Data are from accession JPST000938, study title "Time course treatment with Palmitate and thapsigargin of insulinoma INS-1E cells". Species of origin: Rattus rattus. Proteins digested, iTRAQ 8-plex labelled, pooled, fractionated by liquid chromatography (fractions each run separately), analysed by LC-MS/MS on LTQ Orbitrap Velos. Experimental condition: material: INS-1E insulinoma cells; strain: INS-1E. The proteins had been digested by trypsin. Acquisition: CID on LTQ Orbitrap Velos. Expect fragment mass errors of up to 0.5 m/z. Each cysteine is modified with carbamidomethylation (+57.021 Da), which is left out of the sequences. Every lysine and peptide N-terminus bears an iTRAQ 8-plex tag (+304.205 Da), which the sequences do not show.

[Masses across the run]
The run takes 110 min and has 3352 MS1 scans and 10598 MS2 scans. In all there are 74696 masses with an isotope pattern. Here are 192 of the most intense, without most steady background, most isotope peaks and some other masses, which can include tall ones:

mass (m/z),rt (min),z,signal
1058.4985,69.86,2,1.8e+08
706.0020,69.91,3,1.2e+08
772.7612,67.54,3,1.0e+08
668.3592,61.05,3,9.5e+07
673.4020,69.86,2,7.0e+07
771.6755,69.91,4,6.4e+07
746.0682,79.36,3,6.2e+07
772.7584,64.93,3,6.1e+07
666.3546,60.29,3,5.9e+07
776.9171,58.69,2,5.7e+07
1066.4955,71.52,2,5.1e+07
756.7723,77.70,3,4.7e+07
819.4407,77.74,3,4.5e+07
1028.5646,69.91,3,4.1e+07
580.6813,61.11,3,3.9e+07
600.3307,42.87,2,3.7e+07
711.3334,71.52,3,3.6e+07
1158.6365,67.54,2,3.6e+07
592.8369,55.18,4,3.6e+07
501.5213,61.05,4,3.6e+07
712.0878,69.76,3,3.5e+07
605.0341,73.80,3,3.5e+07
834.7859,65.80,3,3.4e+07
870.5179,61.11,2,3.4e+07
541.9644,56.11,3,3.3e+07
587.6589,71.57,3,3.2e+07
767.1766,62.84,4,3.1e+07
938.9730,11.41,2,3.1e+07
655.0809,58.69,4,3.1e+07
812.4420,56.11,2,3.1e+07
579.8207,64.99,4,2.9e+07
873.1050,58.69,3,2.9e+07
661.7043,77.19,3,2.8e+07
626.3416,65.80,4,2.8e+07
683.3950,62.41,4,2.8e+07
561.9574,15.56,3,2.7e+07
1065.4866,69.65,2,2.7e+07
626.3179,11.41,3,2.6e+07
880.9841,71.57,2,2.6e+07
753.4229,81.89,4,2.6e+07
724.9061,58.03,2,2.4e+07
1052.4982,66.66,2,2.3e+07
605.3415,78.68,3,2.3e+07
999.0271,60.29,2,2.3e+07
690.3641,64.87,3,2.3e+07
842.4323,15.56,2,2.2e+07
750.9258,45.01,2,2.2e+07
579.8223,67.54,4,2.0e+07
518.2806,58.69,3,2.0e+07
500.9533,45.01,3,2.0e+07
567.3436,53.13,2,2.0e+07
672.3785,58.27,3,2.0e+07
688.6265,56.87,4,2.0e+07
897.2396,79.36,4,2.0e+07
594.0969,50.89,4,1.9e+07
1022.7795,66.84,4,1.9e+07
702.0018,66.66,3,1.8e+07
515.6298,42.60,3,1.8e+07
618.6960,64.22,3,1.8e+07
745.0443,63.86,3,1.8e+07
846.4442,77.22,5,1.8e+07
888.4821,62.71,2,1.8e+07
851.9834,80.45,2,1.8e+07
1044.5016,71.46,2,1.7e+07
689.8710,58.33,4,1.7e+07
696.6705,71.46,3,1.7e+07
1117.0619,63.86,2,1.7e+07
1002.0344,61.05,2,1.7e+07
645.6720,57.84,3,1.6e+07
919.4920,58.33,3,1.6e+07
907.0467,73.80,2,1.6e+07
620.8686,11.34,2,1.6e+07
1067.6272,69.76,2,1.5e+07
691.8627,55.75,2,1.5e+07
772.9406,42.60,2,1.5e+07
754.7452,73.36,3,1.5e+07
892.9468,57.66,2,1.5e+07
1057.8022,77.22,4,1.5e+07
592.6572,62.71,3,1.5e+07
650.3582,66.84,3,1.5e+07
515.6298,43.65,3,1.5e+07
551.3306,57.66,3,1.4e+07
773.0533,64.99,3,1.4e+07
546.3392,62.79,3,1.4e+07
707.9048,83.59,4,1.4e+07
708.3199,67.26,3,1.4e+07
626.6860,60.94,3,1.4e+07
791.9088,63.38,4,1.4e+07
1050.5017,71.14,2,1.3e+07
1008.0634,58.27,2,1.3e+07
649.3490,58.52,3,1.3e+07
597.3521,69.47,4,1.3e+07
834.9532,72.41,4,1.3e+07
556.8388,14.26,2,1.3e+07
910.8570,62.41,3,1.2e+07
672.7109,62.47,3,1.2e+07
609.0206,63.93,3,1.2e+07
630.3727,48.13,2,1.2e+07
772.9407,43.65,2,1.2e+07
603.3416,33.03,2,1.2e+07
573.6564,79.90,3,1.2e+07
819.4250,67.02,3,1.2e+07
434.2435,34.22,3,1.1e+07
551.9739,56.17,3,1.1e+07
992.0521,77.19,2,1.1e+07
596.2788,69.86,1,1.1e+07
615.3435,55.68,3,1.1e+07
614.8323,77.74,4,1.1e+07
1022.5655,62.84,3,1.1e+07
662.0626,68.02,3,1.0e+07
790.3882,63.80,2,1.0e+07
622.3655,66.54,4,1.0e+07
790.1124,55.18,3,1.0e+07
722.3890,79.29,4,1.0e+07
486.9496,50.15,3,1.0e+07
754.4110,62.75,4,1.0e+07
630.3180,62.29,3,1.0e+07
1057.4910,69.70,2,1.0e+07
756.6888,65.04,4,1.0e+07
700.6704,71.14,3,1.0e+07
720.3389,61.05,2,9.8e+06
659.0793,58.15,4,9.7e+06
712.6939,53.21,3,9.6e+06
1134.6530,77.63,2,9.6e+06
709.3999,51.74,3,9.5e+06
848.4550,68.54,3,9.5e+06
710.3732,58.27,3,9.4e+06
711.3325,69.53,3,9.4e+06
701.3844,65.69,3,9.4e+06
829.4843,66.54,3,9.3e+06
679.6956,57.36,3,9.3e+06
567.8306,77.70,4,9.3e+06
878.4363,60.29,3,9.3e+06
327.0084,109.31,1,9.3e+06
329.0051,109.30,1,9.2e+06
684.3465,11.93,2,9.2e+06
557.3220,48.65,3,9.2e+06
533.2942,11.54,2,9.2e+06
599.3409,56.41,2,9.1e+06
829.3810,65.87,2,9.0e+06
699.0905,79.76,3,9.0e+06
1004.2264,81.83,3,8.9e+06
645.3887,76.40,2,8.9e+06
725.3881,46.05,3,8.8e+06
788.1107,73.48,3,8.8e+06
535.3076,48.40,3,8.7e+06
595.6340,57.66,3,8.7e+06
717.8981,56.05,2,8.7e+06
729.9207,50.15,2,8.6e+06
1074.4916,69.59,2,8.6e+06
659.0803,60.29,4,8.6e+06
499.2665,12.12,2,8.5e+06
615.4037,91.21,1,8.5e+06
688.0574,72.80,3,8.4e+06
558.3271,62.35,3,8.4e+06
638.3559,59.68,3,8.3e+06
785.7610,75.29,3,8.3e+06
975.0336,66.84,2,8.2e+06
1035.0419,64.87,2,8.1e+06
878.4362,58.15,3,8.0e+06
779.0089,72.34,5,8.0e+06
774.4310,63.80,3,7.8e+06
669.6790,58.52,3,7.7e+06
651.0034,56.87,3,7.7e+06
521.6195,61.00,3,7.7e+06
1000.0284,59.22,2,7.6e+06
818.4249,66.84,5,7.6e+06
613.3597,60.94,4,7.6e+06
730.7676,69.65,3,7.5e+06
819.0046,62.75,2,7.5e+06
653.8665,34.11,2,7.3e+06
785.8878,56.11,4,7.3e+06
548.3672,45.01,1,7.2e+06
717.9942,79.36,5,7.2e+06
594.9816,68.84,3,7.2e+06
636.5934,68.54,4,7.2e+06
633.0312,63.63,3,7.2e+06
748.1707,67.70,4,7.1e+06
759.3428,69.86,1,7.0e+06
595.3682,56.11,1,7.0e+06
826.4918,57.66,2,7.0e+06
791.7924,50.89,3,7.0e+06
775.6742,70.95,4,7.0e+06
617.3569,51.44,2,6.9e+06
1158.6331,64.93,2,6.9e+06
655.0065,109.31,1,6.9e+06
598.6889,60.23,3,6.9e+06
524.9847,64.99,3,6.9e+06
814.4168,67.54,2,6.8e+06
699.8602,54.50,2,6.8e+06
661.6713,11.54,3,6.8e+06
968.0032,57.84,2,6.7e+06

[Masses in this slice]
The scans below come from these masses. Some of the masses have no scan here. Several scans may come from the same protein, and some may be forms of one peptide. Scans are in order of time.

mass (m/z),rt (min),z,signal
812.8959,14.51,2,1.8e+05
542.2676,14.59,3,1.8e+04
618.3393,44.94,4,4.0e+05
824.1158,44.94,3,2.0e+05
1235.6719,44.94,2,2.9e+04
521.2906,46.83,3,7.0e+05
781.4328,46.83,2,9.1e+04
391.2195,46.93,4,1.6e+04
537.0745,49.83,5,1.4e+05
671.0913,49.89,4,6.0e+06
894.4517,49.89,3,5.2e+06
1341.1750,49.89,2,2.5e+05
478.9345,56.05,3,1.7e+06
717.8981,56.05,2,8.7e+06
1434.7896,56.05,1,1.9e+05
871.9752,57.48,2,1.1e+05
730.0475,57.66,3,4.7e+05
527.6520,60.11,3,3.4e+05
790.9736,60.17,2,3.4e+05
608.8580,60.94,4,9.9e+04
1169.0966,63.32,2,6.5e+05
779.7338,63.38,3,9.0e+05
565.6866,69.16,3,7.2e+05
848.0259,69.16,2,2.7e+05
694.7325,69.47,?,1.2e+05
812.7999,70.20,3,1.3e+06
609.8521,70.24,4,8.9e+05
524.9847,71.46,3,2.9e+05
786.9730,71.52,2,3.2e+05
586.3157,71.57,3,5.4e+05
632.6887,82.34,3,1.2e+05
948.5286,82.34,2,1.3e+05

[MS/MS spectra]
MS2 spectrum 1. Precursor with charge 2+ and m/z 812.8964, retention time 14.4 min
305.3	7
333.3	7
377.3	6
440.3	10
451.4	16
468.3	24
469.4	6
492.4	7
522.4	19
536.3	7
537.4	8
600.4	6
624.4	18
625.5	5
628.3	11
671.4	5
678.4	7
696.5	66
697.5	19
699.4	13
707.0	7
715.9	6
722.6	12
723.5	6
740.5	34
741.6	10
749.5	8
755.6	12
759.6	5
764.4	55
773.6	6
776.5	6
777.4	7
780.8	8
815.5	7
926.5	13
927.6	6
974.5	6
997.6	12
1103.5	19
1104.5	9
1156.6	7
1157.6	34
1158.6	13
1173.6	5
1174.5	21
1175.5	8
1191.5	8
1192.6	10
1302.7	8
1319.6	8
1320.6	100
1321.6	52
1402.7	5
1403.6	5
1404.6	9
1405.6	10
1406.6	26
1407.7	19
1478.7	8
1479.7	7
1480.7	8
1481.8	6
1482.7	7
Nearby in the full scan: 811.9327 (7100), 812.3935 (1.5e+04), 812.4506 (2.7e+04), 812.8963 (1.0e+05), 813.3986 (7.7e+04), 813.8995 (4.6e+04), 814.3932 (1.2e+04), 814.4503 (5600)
Ion assignments:
451.4 → y1
522.4 → y2
926.5 → y5
997.6 → y6
1157.6 → y7
468.3 → b1
628.3 → b2
699.4 → b3
974.5 → b5
1103.5 → b6
1174.5 → b7
1156.6 → b7-H2O
440.3 → a1
600.4 → a2
671.4 → a3
469.4 → b1 M+1
927.6 → y5 M+1
1104.5 → b6 M+1
1158.6 → y7 M+1
1175.5 → b7 M+1
Candidate: YCADCEAK
Estimated confidence: near certain
Close rivals: none close

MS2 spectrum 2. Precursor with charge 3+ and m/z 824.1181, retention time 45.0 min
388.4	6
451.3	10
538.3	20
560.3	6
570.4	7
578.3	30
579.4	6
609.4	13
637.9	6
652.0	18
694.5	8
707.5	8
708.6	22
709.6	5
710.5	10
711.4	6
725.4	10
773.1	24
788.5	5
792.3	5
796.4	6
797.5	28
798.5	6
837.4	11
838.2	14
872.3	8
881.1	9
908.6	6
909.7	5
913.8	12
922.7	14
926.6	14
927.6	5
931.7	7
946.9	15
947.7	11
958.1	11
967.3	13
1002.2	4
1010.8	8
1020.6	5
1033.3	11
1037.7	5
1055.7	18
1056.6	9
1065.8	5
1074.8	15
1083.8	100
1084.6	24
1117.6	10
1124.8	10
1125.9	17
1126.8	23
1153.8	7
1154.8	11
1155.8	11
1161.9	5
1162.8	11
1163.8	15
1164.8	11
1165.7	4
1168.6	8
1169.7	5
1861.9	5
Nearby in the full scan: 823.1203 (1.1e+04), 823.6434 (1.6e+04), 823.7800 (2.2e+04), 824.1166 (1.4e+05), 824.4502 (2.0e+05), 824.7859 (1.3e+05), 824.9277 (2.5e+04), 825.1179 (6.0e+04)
Ion assignments:
451.3 → y1
538.3 → y2
609.4 → y3
710.5 → y4
797.5 → y5
926.6 → y6
1055.7 → y7
1168.6 → y8
946.9 → y11^2
1033.3 → y13^2
578.3 → b3
707.5 → b4
570.4 → b5^2
652.0 → b6^2
708.6 → b7^2
773.1 → b8^2
837.4 → b9^2
881.1 → b10^2
1861.9 → b11
931.7 → b11^2
967.3 → b12^2
1010.8 → b13^2
908.6 → y6-H2O
1037.7 → y7-H2O
560.3 → b3-H2O
922.7 → b11-H2O^2
958.1 → b12-H2O^2
579.4 → b3 M+1
798.5 → y5 M+1
927.6 → y6 M+1
1056.6 → y7 M+1
1169.7 → y8 M+1
Candidate: TGDEKYIEESTASK
Estimated confidence: near certain
Close rivals: none close

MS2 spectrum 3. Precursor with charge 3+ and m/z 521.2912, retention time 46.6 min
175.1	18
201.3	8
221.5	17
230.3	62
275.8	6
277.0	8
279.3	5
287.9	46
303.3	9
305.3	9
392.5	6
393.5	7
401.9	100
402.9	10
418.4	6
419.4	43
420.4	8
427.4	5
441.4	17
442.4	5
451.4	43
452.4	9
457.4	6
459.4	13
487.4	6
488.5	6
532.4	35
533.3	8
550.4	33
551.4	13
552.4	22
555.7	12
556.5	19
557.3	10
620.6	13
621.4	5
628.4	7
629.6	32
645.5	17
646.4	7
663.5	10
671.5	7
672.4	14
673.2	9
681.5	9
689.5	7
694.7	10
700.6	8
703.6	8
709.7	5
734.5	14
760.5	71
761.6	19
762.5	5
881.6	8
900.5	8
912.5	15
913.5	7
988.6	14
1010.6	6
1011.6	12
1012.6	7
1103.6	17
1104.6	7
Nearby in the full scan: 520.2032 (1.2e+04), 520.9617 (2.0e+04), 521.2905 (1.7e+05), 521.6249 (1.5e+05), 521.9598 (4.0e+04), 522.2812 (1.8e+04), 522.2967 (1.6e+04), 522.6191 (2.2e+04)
Ion assignments:
175.1 → y1
230.3 → y3^2
287.9 → y4^2
689.5 → y5
401.9 → y6^2
419.4 → b1
532.4 → b2
645.5 → b3
760.5 → b4
988.6 → b6
1103.6 → b7
552.4 → b7^2
694.7 → b9^2
441.4 → y3-H2O
556.5 → y4-H2O
671.5 → y5-H2O
672.4 → y5-NH3
900.5 → y7-NH3
628.4 → b3-NH3
459.4 → y3 or y7^2
420.4 → b1 M+1
533.3 → b2 M+1
646.4 → b3 M+1
761.6 → b4 M+1
1104.6 → b7 M+1
Candidate: NLIDLDDQRR
Estimated confidence: near certain
Close rivals: none close

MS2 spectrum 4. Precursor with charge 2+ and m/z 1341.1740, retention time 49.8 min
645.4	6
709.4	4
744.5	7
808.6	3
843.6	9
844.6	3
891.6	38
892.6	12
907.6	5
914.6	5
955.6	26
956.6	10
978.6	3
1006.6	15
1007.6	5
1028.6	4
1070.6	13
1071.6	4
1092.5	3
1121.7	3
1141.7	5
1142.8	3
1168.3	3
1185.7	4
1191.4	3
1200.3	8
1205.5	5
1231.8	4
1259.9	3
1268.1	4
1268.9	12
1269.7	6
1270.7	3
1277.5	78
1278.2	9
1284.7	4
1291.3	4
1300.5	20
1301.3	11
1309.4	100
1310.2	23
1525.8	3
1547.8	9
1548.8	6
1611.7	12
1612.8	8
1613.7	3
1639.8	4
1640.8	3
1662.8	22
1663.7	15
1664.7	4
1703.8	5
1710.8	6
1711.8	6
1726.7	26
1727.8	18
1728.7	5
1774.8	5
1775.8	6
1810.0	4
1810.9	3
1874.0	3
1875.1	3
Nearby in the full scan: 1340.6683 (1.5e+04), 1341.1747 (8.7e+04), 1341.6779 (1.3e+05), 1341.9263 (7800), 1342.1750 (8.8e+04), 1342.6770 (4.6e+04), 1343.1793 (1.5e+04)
Ion assignments:
955.6 → y6
1070.6 → y7
1185.7 → y8
1703.8 → y12
1774.8 → y13
1874.0 → y14
709.4 → b3
808.6 → b4
907.6 → b5
978.6 → b6
1092.5 → b7
1205.5 → b8
1611.7 → b11
1726.7 → b12
843.6 → y12-H2O^2
956.6 → y6 M+1
1071.6 → y7 M+1
1612.8 → b11 M+1
1727.8 → b12 M+1
1775.8 → y13 M+1
1875.1 → y14 M+1
Candidate: M[Oxidation]QEVVANLQYDDGSGM[Oxidation]KR
Estimated confidence: very likely
Close rivals: none close

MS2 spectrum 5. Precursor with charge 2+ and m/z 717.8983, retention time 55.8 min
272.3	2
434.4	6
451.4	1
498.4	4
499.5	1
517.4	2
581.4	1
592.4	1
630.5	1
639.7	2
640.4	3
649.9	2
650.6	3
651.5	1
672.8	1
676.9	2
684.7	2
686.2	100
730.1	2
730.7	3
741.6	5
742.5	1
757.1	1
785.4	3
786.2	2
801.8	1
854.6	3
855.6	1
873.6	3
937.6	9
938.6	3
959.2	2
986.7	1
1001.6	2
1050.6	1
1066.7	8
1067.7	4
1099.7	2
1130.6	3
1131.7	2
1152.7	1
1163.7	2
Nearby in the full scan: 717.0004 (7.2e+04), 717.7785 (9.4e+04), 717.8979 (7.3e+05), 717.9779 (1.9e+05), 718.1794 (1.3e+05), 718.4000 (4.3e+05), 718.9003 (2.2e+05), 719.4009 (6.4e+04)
Ion assignments:
272.3 → y2
498.4 → y4
741.6 → y7
854.6 → y8
1001.6 → y9
434.4 → b1
937.6 → b6
1163.7 → b8
499.5 → y4 M+1
742.5 → y7 M+1
855.6 → y8 M+1
938.6 → b6 M+1
Candidate: EM[Oxidation]LGGEIIPR
Estimated confidence: very likely
Close rivals: none close

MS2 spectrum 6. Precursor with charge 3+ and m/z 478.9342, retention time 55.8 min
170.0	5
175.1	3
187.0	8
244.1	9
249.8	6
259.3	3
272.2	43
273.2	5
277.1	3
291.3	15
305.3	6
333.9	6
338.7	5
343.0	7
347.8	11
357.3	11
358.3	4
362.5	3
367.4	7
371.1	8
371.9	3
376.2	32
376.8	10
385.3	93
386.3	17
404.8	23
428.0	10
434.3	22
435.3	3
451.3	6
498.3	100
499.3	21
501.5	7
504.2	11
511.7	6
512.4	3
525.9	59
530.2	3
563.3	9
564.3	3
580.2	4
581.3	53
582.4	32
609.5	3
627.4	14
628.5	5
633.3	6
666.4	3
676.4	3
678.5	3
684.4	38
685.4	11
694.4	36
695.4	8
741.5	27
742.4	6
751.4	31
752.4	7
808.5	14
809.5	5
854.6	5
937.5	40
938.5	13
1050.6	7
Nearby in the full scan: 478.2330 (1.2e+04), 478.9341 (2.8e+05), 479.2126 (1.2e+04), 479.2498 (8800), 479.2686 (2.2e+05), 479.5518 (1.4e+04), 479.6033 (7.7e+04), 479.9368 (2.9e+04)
The same neutral mass as scan 5, in a different charge state and at about the same time. Shared peaks include scan 5's b1, b6, y2, y4, y7 and y8.
Ion assignments:
175.1 → y1
272.2 → y2
385.3 → y3
498.3 → y4
249.8 → y4^2
627.4 → y5
684.4 → y6
343.0 → y6^2
741.5 → y7
854.6 → y8
428.0 → y8^2
501.5 → y9^2
434.3 → b1
581.3 → b2
291.3 → b2^2
694.4 → b3
347.8 → b3^2
751.4 → b4
376.2 → b4^2
808.5 → b5
404.8 → b5^2
937.5 → b6
1050.6 → b7
525.9 → b7^2
563.3 → b2-H2O
676.4 → b3-H2O
386.3 → y3 M+1
435.3 → b1 M+1
499.3 → y4 M+1
564.3 → b2-H2O M+1
628.5 → y5 M+1
685.4 → y6 M+1
695.4 → b3 M+1
742.4 → y7 M+1
752.4 → b4 M+1
809.5 → b5 M+1
938.5 → b6 M+1
Candidate: EM[Oxidation]LGGEIIPR
Estimated confidence: near certain
Close rivals: none close

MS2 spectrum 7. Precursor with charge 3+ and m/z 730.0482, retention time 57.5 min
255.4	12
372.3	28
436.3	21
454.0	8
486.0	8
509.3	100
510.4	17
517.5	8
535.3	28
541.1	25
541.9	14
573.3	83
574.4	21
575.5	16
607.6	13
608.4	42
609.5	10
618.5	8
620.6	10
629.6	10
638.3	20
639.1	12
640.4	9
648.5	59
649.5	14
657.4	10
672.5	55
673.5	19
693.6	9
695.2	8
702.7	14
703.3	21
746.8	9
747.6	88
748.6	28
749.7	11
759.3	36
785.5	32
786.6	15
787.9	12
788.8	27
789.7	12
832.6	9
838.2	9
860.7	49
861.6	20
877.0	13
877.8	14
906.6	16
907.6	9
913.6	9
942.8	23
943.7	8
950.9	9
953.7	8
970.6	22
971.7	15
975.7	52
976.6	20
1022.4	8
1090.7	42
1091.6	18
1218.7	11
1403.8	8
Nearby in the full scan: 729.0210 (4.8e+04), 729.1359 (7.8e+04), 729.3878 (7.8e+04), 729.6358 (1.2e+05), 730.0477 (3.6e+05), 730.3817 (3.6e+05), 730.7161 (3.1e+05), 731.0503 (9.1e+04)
Ion assignments:
436.3 → y3
573.3 → y4
672.5 → y5
785.5 → y6
913.6 → y7
970.6 → y8
486.0 → y8^2
607.6 → y10^2
535.3 → b2
648.5 → b3
747.6 → b4
860.7 → b5
975.7 → b6
1090.7 → b7
1218.7 → b8
638.3 → b9^2
1403.8 → b10
702.7 → b10^2
759.3 → b11^2
877.0 → b13^2
517.5 → b2-H2O
629.6 → b9-H2O^2
693.6 → b10-H2O^2
574.4 → y4 M+1
649.5 → b3 M+1
673.5 → y5 M+1
748.6 → b4 M+1
786.6 → y6 M+1
861.6 → b5 M+1
971.7 → y8 M+1
976.6 → b6 M+1
1091.6 → b7 M+1
Candidate: TELVLDDQGQLVHM[Oxidation]NR
Estimated confidence: near certain
Close rivals: none close

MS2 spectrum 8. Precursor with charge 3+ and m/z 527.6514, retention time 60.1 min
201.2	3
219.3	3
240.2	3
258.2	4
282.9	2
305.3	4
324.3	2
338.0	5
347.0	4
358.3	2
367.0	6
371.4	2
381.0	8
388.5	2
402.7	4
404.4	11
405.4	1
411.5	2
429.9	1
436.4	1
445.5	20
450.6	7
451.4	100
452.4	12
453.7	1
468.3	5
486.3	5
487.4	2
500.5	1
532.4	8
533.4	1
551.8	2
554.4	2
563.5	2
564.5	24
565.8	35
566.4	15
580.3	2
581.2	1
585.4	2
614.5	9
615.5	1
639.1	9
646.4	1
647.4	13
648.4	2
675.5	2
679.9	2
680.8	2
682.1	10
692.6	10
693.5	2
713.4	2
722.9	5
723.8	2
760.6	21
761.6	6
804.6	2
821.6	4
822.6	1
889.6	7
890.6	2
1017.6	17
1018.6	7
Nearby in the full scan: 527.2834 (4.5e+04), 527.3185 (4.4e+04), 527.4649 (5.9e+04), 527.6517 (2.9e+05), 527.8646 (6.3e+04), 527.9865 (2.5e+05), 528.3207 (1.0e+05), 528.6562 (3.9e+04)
Ion assignments:
451.4 → y1
564.5 → y2
282.9 → y2^2
692.6 → y3
347.0 → y3^2
821.6 → y4
411.5 → y4^2
404.4 → b1
532.4 → b2
647.4 → b3
760.6 → b4
381.0 → b4^2
889.6 → b5
445.5 → b5^2
1017.6 → b6
565.8 → b7^2
675.5 → y3-NH3
405.4 → b1 M+1
452.4 → y1 M+1
533.4 → b2 M+1
648.4 → b3 M+1
693.5 → y3 M+1
761.6 → b4 M+1
822.6 → y4 M+1
890.6 → b5 M+1
1018.6 → b6 M+1
Candidate: VQDIEQLK
Estimated confidence: near certain
Close rivals: none close

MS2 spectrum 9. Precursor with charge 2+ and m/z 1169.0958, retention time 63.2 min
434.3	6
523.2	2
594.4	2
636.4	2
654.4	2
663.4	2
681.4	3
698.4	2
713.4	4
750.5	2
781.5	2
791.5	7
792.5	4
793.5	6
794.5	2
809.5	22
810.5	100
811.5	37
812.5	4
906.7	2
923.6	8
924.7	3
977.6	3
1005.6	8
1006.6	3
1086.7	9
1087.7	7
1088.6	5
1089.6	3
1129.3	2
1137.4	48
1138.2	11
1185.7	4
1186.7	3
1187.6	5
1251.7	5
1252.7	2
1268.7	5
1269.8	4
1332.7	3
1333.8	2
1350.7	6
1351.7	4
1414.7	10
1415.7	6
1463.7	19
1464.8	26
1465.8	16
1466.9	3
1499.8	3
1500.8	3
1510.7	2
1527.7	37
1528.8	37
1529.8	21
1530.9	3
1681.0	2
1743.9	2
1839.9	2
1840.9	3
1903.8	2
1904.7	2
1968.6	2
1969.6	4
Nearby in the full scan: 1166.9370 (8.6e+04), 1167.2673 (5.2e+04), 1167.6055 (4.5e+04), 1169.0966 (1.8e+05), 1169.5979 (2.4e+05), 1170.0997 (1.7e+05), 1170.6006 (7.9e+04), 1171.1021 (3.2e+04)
Ion assignments:
713.4 → y6
810.5 → y7
923.6 → y8
1086.7 → y9
1185.7 → y10
1332.7 → y11
1743.9 → y15
434.3 → b1
594.4 → b2
681.4 → b3
809.5 → b4
1005.6 → b6
1251.7 → b8
1414.7 → b9
1527.7 → b10
793.5 → y7-NH3
663.4 → b3-H2O
791.5 → b4-H2O
781.5 → a4
977.6 → a6
1499.8 → a10
794.5 → y7-NH3 M+1
811.5 → y7 M+1
924.7 → y8 M+1
1006.6 → b6 M+1
1087.7 → y9 M+1
1186.7 → y10 M+1
1252.7 → b8 M+1
1333.8 → y11 M+1
1415.7 → b9 M+1
Candidate: ECSQPVM[Oxidation]VYIPPQAELR
Estimated confidence: near certain
Close rivals: none close

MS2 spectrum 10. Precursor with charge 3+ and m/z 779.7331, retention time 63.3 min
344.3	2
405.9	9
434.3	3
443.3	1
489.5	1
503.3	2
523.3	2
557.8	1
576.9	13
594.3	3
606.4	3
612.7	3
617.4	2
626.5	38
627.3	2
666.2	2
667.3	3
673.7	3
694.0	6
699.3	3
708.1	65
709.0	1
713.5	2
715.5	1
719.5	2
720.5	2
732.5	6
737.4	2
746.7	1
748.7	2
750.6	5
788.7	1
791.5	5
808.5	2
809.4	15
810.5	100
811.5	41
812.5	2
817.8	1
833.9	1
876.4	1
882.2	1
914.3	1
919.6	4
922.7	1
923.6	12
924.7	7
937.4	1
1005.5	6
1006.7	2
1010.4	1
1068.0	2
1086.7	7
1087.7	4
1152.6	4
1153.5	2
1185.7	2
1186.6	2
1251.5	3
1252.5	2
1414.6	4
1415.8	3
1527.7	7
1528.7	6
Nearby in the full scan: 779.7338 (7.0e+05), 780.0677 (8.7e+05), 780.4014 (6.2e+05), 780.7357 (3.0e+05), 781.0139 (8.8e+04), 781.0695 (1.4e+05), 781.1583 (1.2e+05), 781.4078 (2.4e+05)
The same neutral mass as scan 9, in a different charge state and at about the same time. Shared peaks include scan 9's b6, b8, b9, b10, y7, y8, y9 and y10.
Ion assignments:
810.5 → y7
405.9 → y7^2
923.6 → y8
1086.7 → y9
1185.7 → y10
434.3 → b1
594.3 → b2
809.4 → b4
1005.5 → b6
1152.6 → b7
576.9 → b7^2
1251.5 → b8
626.5 → b8^2
1414.6 → b9
708.1 → b9^2
1527.7 → b10
791.5 → b4-H2O
617.4 → b8-H2O^2
811.5 → y7 M+1
924.7 → y8 M+1
1006.7 → b6 M+1
1087.7 → y9 M+1
1153.5 → b7 M+1
1252.5 → b8 M+1
1415.8 → b9 M+1
Candidate: ECSQPVM[Oxidation]VYIPPQAELR
Estimated confidence: near certain
Close rivals: none close

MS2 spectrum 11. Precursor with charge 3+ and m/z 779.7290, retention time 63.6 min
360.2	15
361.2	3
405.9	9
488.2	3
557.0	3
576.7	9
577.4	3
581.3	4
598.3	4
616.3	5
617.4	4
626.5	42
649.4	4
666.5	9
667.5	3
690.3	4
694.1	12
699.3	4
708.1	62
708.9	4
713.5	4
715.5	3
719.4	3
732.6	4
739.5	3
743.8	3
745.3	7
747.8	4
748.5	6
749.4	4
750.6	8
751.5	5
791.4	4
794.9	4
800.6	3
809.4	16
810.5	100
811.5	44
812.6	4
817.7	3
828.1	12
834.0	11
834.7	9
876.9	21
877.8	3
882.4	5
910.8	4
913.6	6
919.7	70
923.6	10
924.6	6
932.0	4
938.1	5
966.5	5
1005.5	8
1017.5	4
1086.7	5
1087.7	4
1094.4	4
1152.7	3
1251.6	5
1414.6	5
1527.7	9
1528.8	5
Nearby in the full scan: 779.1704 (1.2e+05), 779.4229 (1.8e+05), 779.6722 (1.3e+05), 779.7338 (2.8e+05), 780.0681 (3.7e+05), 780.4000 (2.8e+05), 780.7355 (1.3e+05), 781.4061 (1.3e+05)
The same neutral mass as scan 9, at another charge and at about the same time. Recurring here: that scan's b6, b8, b9, b10, y6, y7, y8 and y9.
Ion assignments:
488.2 → y4
616.3 → y5
713.5 → y6
810.5 → y7
405.9 → y7^2
923.6 → y8
1086.7 → y9
809.4 → b4
1005.5 → b6
1152.7 → b7
576.7 → b7^2
1251.6 → b8
626.5 → b8^2
1414.6 → b9
708.1 → b9^2
1527.7 → b10
598.3 → y5-H2O
791.4 → b4-H2O
811.5 → y7 M+1
924.6 → y8 M+1
1087.7 → y9 M+1
Candidate: ECSQPVM[Oxidation]VYIPPQAELR
Estimated confidence: near certain
Close rivals: none close

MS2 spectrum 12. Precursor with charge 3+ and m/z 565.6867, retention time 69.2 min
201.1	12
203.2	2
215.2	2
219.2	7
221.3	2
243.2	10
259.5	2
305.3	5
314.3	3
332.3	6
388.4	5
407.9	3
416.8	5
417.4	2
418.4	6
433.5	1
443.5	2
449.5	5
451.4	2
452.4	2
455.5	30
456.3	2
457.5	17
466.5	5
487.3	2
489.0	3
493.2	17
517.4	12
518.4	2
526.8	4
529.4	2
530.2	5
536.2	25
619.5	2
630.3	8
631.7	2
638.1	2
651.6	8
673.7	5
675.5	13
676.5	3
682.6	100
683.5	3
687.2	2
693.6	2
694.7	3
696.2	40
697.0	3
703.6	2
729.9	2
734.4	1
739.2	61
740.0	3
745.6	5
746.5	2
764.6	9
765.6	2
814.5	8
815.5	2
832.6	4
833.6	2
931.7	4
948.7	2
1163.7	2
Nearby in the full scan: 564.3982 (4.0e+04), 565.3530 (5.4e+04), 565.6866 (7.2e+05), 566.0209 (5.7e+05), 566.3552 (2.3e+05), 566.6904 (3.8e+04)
Ion assignments:
219.2 → y2
332.3 → y3
764.6 → y4
418.4 → b1
517.4 → b2
745.6 → b4
832.6 → b5
416.8 → b5^2
931.7 → b6
466.5 → b6^2
682.6 → b7^2
739.2 → b8^2
201.1 → y2-H2O
314.3 → y3-H2O
814.5 → b5-H2O
407.9 → b5-H2O^2
457.5 → b6-H2O^2
518.4 → b2 M+1
765.6 → y4 M+1
815.5 → b5-H2O M+1
833.6 → b5 M+1
Candidate: IVLDSVKLEA
Estimated confidence: near certain
Close rivals: none close

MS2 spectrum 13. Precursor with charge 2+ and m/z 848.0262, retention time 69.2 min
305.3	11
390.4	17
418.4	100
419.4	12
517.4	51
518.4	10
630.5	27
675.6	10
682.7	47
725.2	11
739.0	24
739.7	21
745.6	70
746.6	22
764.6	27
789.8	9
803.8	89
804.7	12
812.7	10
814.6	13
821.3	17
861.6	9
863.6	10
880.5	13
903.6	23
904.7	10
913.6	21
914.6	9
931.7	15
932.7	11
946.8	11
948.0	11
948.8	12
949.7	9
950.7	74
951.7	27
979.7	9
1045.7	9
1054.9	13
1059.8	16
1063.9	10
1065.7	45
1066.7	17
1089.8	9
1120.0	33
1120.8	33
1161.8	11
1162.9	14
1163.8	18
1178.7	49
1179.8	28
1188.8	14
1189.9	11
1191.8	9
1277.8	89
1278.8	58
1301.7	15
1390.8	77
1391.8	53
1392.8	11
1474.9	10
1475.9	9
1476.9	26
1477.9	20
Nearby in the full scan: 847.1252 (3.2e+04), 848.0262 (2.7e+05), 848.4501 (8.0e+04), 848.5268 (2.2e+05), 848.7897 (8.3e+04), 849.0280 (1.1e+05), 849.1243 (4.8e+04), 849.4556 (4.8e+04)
Same neutral mass as scan 12, at another charge and at about the same time. Recurring here: scan 12's b1, b2, b4, b6, b7^2, b8^2 and y4.
Ion assignments:
764.6 → y4
863.6 → y5
950.7 → y6
1065.7 → y7
1178.7 → y8
1277.8 → y9
418.4 → b1
517.4 → b2
630.5 → b3
745.6 → b4
931.7 → b6
682.7 → b7^2
739.0 → b8^2
803.8 → b9^2
814.6 → b5-H2O
913.6 → b6-H2O
390.4 → a1
903.6 → a6
419.4 → b1 M+1
518.4 → b2 M+1
746.6 → b4 M+1
914.6 → b6-H2O M+1
932.7 → b6 M+1
951.7 → y6 M+1
1066.7 → y7 M+1
1179.8 → y8 M+1
1278.8 → y9 M+1
Candidate: IVLDSVKLEA
Estimated confidence: near certain
Close rivals: none close

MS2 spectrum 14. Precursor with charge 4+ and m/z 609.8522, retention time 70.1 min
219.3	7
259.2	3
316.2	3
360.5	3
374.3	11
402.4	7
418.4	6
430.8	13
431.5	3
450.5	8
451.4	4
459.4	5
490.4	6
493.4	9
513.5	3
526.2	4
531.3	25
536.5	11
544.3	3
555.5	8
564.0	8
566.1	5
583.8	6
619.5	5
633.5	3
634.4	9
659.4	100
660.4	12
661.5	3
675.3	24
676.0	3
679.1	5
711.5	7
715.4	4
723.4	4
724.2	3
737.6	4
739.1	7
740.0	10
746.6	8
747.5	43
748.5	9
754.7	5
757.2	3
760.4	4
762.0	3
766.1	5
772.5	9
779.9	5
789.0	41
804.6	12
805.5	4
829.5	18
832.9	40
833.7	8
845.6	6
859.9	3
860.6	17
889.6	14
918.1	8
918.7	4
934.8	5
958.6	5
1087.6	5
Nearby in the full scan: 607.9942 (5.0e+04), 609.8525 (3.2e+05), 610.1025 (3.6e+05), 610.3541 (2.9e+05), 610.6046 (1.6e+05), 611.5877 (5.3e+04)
Ion assignments:
402.4 → y3
531.3 → y4
659.4 → y6
772.5 → y7
829.5 → y8
958.6 → y9
1087.6 → y10
544.3 → y10^2
760.4 → y11^2
789.0 → y12^2
845.6 → y13^2
564.0 → y13^3
418.4 → b1
634.4 → b3
747.5 → b4
374.3 → b4^2
860.6 → b5
740.0 → b8^2
804.6 → b9^2
832.9 → b10^2
918.1 → b12^2
889.6 → b11^2 or a6
660.4 → y6 M+1
748.5 → b4 M+1
Candidate: ITDIIGKEEGLGAENLR
Estimated confidence: near certain
Close rivals: none close

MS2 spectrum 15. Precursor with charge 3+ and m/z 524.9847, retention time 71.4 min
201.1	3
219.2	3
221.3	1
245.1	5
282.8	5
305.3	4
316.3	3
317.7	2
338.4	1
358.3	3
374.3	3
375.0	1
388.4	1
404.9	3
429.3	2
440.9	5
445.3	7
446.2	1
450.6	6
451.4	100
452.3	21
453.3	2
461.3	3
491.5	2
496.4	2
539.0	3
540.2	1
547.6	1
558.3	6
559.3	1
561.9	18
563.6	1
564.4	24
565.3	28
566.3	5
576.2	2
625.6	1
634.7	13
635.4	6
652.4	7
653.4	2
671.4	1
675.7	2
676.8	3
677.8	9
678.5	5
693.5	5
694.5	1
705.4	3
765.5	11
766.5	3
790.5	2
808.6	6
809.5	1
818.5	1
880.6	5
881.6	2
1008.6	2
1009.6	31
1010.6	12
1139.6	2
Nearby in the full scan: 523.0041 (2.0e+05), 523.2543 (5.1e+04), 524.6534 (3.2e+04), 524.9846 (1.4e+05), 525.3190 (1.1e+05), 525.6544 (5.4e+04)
Ion assignments:
451.4 → y1
564.4 → y2
282.8 → y2^2
693.5 → y3
808.6 → y4
404.9 → y4^2
461.3 → y5^2
1008.6 → y6
565.3 → b2
652.4 → b3
765.5 → b4
880.6 → b5
440.9 → b5^2
1009.6 → b6
374.3 → b4-H2O^2
566.3 → b2 M+1
653.4 → b3 M+1
694.5 → y3 M+1
766.5 → b4 M+1
809.5 → y4 M+1
881.6 → b5 M+1
1010.6 → b6 M+1
Candidate: FISLDELK
Estimated confidence: near certain
Close rivals: none close

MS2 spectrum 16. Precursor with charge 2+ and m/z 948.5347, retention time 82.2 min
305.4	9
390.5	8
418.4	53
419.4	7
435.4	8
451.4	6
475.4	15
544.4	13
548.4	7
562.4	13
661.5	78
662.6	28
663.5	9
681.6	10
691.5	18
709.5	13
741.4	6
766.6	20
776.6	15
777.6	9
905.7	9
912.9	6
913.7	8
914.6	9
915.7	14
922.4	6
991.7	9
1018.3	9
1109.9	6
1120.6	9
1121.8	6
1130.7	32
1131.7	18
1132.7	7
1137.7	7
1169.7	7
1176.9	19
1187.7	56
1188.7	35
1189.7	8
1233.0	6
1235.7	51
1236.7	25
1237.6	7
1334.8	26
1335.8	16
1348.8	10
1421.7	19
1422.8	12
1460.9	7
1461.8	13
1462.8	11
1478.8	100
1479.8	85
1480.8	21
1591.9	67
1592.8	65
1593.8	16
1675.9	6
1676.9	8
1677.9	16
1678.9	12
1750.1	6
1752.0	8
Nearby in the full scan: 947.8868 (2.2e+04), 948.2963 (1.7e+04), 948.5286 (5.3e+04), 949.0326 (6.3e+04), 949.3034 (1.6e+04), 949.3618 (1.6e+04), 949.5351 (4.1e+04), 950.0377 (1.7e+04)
Ion assignments:
435.4 → y3
548.4 → y4
661.5 → y5
776.6 → y6
905.7 → y7
1130.7 → y9
1187.7 → y10
1334.8 → y11
1421.7 → y12
1478.8 → y13
418.4 → b1
475.4 → b2
562.4 → b3
709.5 → b4
766.6 → b5
991.7 → b7
1120.6 → b8
1235.7 → b9
1348.8 → b10
1461.8 → b11
1169.7 → y10-H2O
1460.9 → y13-H2O
544.4 → b3-H2O
691.5 → b4-H2O
1591.9 → b12-NH3
390.5 → a1
681.6 → a4
419.4 → b1 M+1
662.6 → y5 M+1
777.6 → y6 M+1
1121.8 → b8 M+1
1131.7 → y9 M+1
1188.7 → y10 M+1
1236.7 → b9 M+1
1335.8 → y11 M+1
1422.8 → y12 M+1
1462.8 → b11 M+1
1479.8 → y13 M+1
1592.8 → b12-NH3 M+1
Candidate: IGSFGPQEDLLFLR
Estimated confidence: very likely
Close rivals: none close

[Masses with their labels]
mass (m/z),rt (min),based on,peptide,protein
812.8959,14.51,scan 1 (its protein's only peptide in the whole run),YCADCEAK,Smap1 (rests on one peptide)
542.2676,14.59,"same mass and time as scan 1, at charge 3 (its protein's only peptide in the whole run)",YCADCEAK,Smap1 (rests on one peptide)
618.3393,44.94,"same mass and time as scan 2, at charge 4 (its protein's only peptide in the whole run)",TGDEKYIEESTASK,Letm1 (rests on one peptide)
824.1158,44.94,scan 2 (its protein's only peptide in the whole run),TGDEKYIEESTASK,Letm1 (rests on one peptide)
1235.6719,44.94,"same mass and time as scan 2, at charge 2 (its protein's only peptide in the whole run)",TGDEKYIEESTASK,Letm1 (rests on one peptide)
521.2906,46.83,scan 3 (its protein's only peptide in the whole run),NLIDLDDQRR,Tmem63c (rests on one peptide)
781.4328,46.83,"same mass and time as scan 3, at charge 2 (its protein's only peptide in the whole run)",NLIDLDDQRR,Tmem63c (rests on one peptide)
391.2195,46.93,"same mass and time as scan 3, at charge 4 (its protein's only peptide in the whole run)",NLIDLDDQRR,Tmem63c (rests on one peptide)
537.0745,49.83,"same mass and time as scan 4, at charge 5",M[Oxidation]QEVVANLQYDDGSGM[Oxidation]KR,Ddb1
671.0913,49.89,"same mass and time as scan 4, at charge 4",M[Oxidation]QEVVANLQYDDGSGM[Oxidation]KR,Ddb1
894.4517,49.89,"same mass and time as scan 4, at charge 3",M[Oxidation]QEVVANLQYDDGSGM[Oxidation]KR,Ddb1
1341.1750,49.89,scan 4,M[Oxidation]QEVVANLQYDDGSGM[Oxidation]KR,Ddb1
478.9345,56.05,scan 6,EM[Oxidation]LGGEIIPR,Ddb1
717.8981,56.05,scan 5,EM[Oxidation]LGGEIIPR,Ddb1
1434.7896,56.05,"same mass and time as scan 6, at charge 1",EM[Oxidation]LGGEIIPR,Ddb1
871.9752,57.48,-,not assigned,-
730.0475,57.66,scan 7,TELVLDDQGQLVHM[Oxidation]NR,Acaca
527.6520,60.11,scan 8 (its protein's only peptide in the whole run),VQDIEQLK,Pds5b (or a close relative) (rests on one peptide)
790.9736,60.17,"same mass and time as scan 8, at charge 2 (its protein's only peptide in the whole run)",VQDIEQLK,Pds5b (or a close relative) (rests on one peptide)
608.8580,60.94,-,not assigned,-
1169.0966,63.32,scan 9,ECSQPVM[Oxidation]VYIPPQAELR,Acaca
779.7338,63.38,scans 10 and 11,ECSQPVM[Oxidation]VYIPPQAELR,Acaca
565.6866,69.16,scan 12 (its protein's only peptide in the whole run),IVLDSVKLEA,Tbca (rests on one peptide)
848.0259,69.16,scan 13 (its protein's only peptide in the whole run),IVLDSVKLEA,Tbca (rests on one peptide)
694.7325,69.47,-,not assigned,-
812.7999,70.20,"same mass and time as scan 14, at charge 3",ITDIIGKEEGLGAENLR,Acaca
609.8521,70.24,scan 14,ITDIIGKEEGLGAENLR,Acaca
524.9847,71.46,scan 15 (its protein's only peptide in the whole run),FISLDELK,Thyn1 (rests on one peptide)
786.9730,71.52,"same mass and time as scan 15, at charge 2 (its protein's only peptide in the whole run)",FISLDELK,Thyn1 (rests on one peptide)
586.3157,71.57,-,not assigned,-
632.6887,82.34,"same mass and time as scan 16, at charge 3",IGSFGPQEDLLFLR,Acaca
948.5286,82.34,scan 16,IGSFGPQEDLLFLR,Acaca

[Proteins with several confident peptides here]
- Scans 4, 5 and 6: 2 peptides of DNA damage-binding protein 1 (Ddb1, Q9ESW0, Rattus norvegicus). These scans cover residues 580-589 and 1105-1122 of its 1140 residues.
- Scans 7, 9, 10, 11, 14 and 16: 4 peptides of Acetyl-CoA carboxylase 1 (Acaca, P11497, Rattus norvegicus). These scans cover residues 1634-1649, 1687-1700, 1781-1797 and 2072-2088 of its 2345 residues.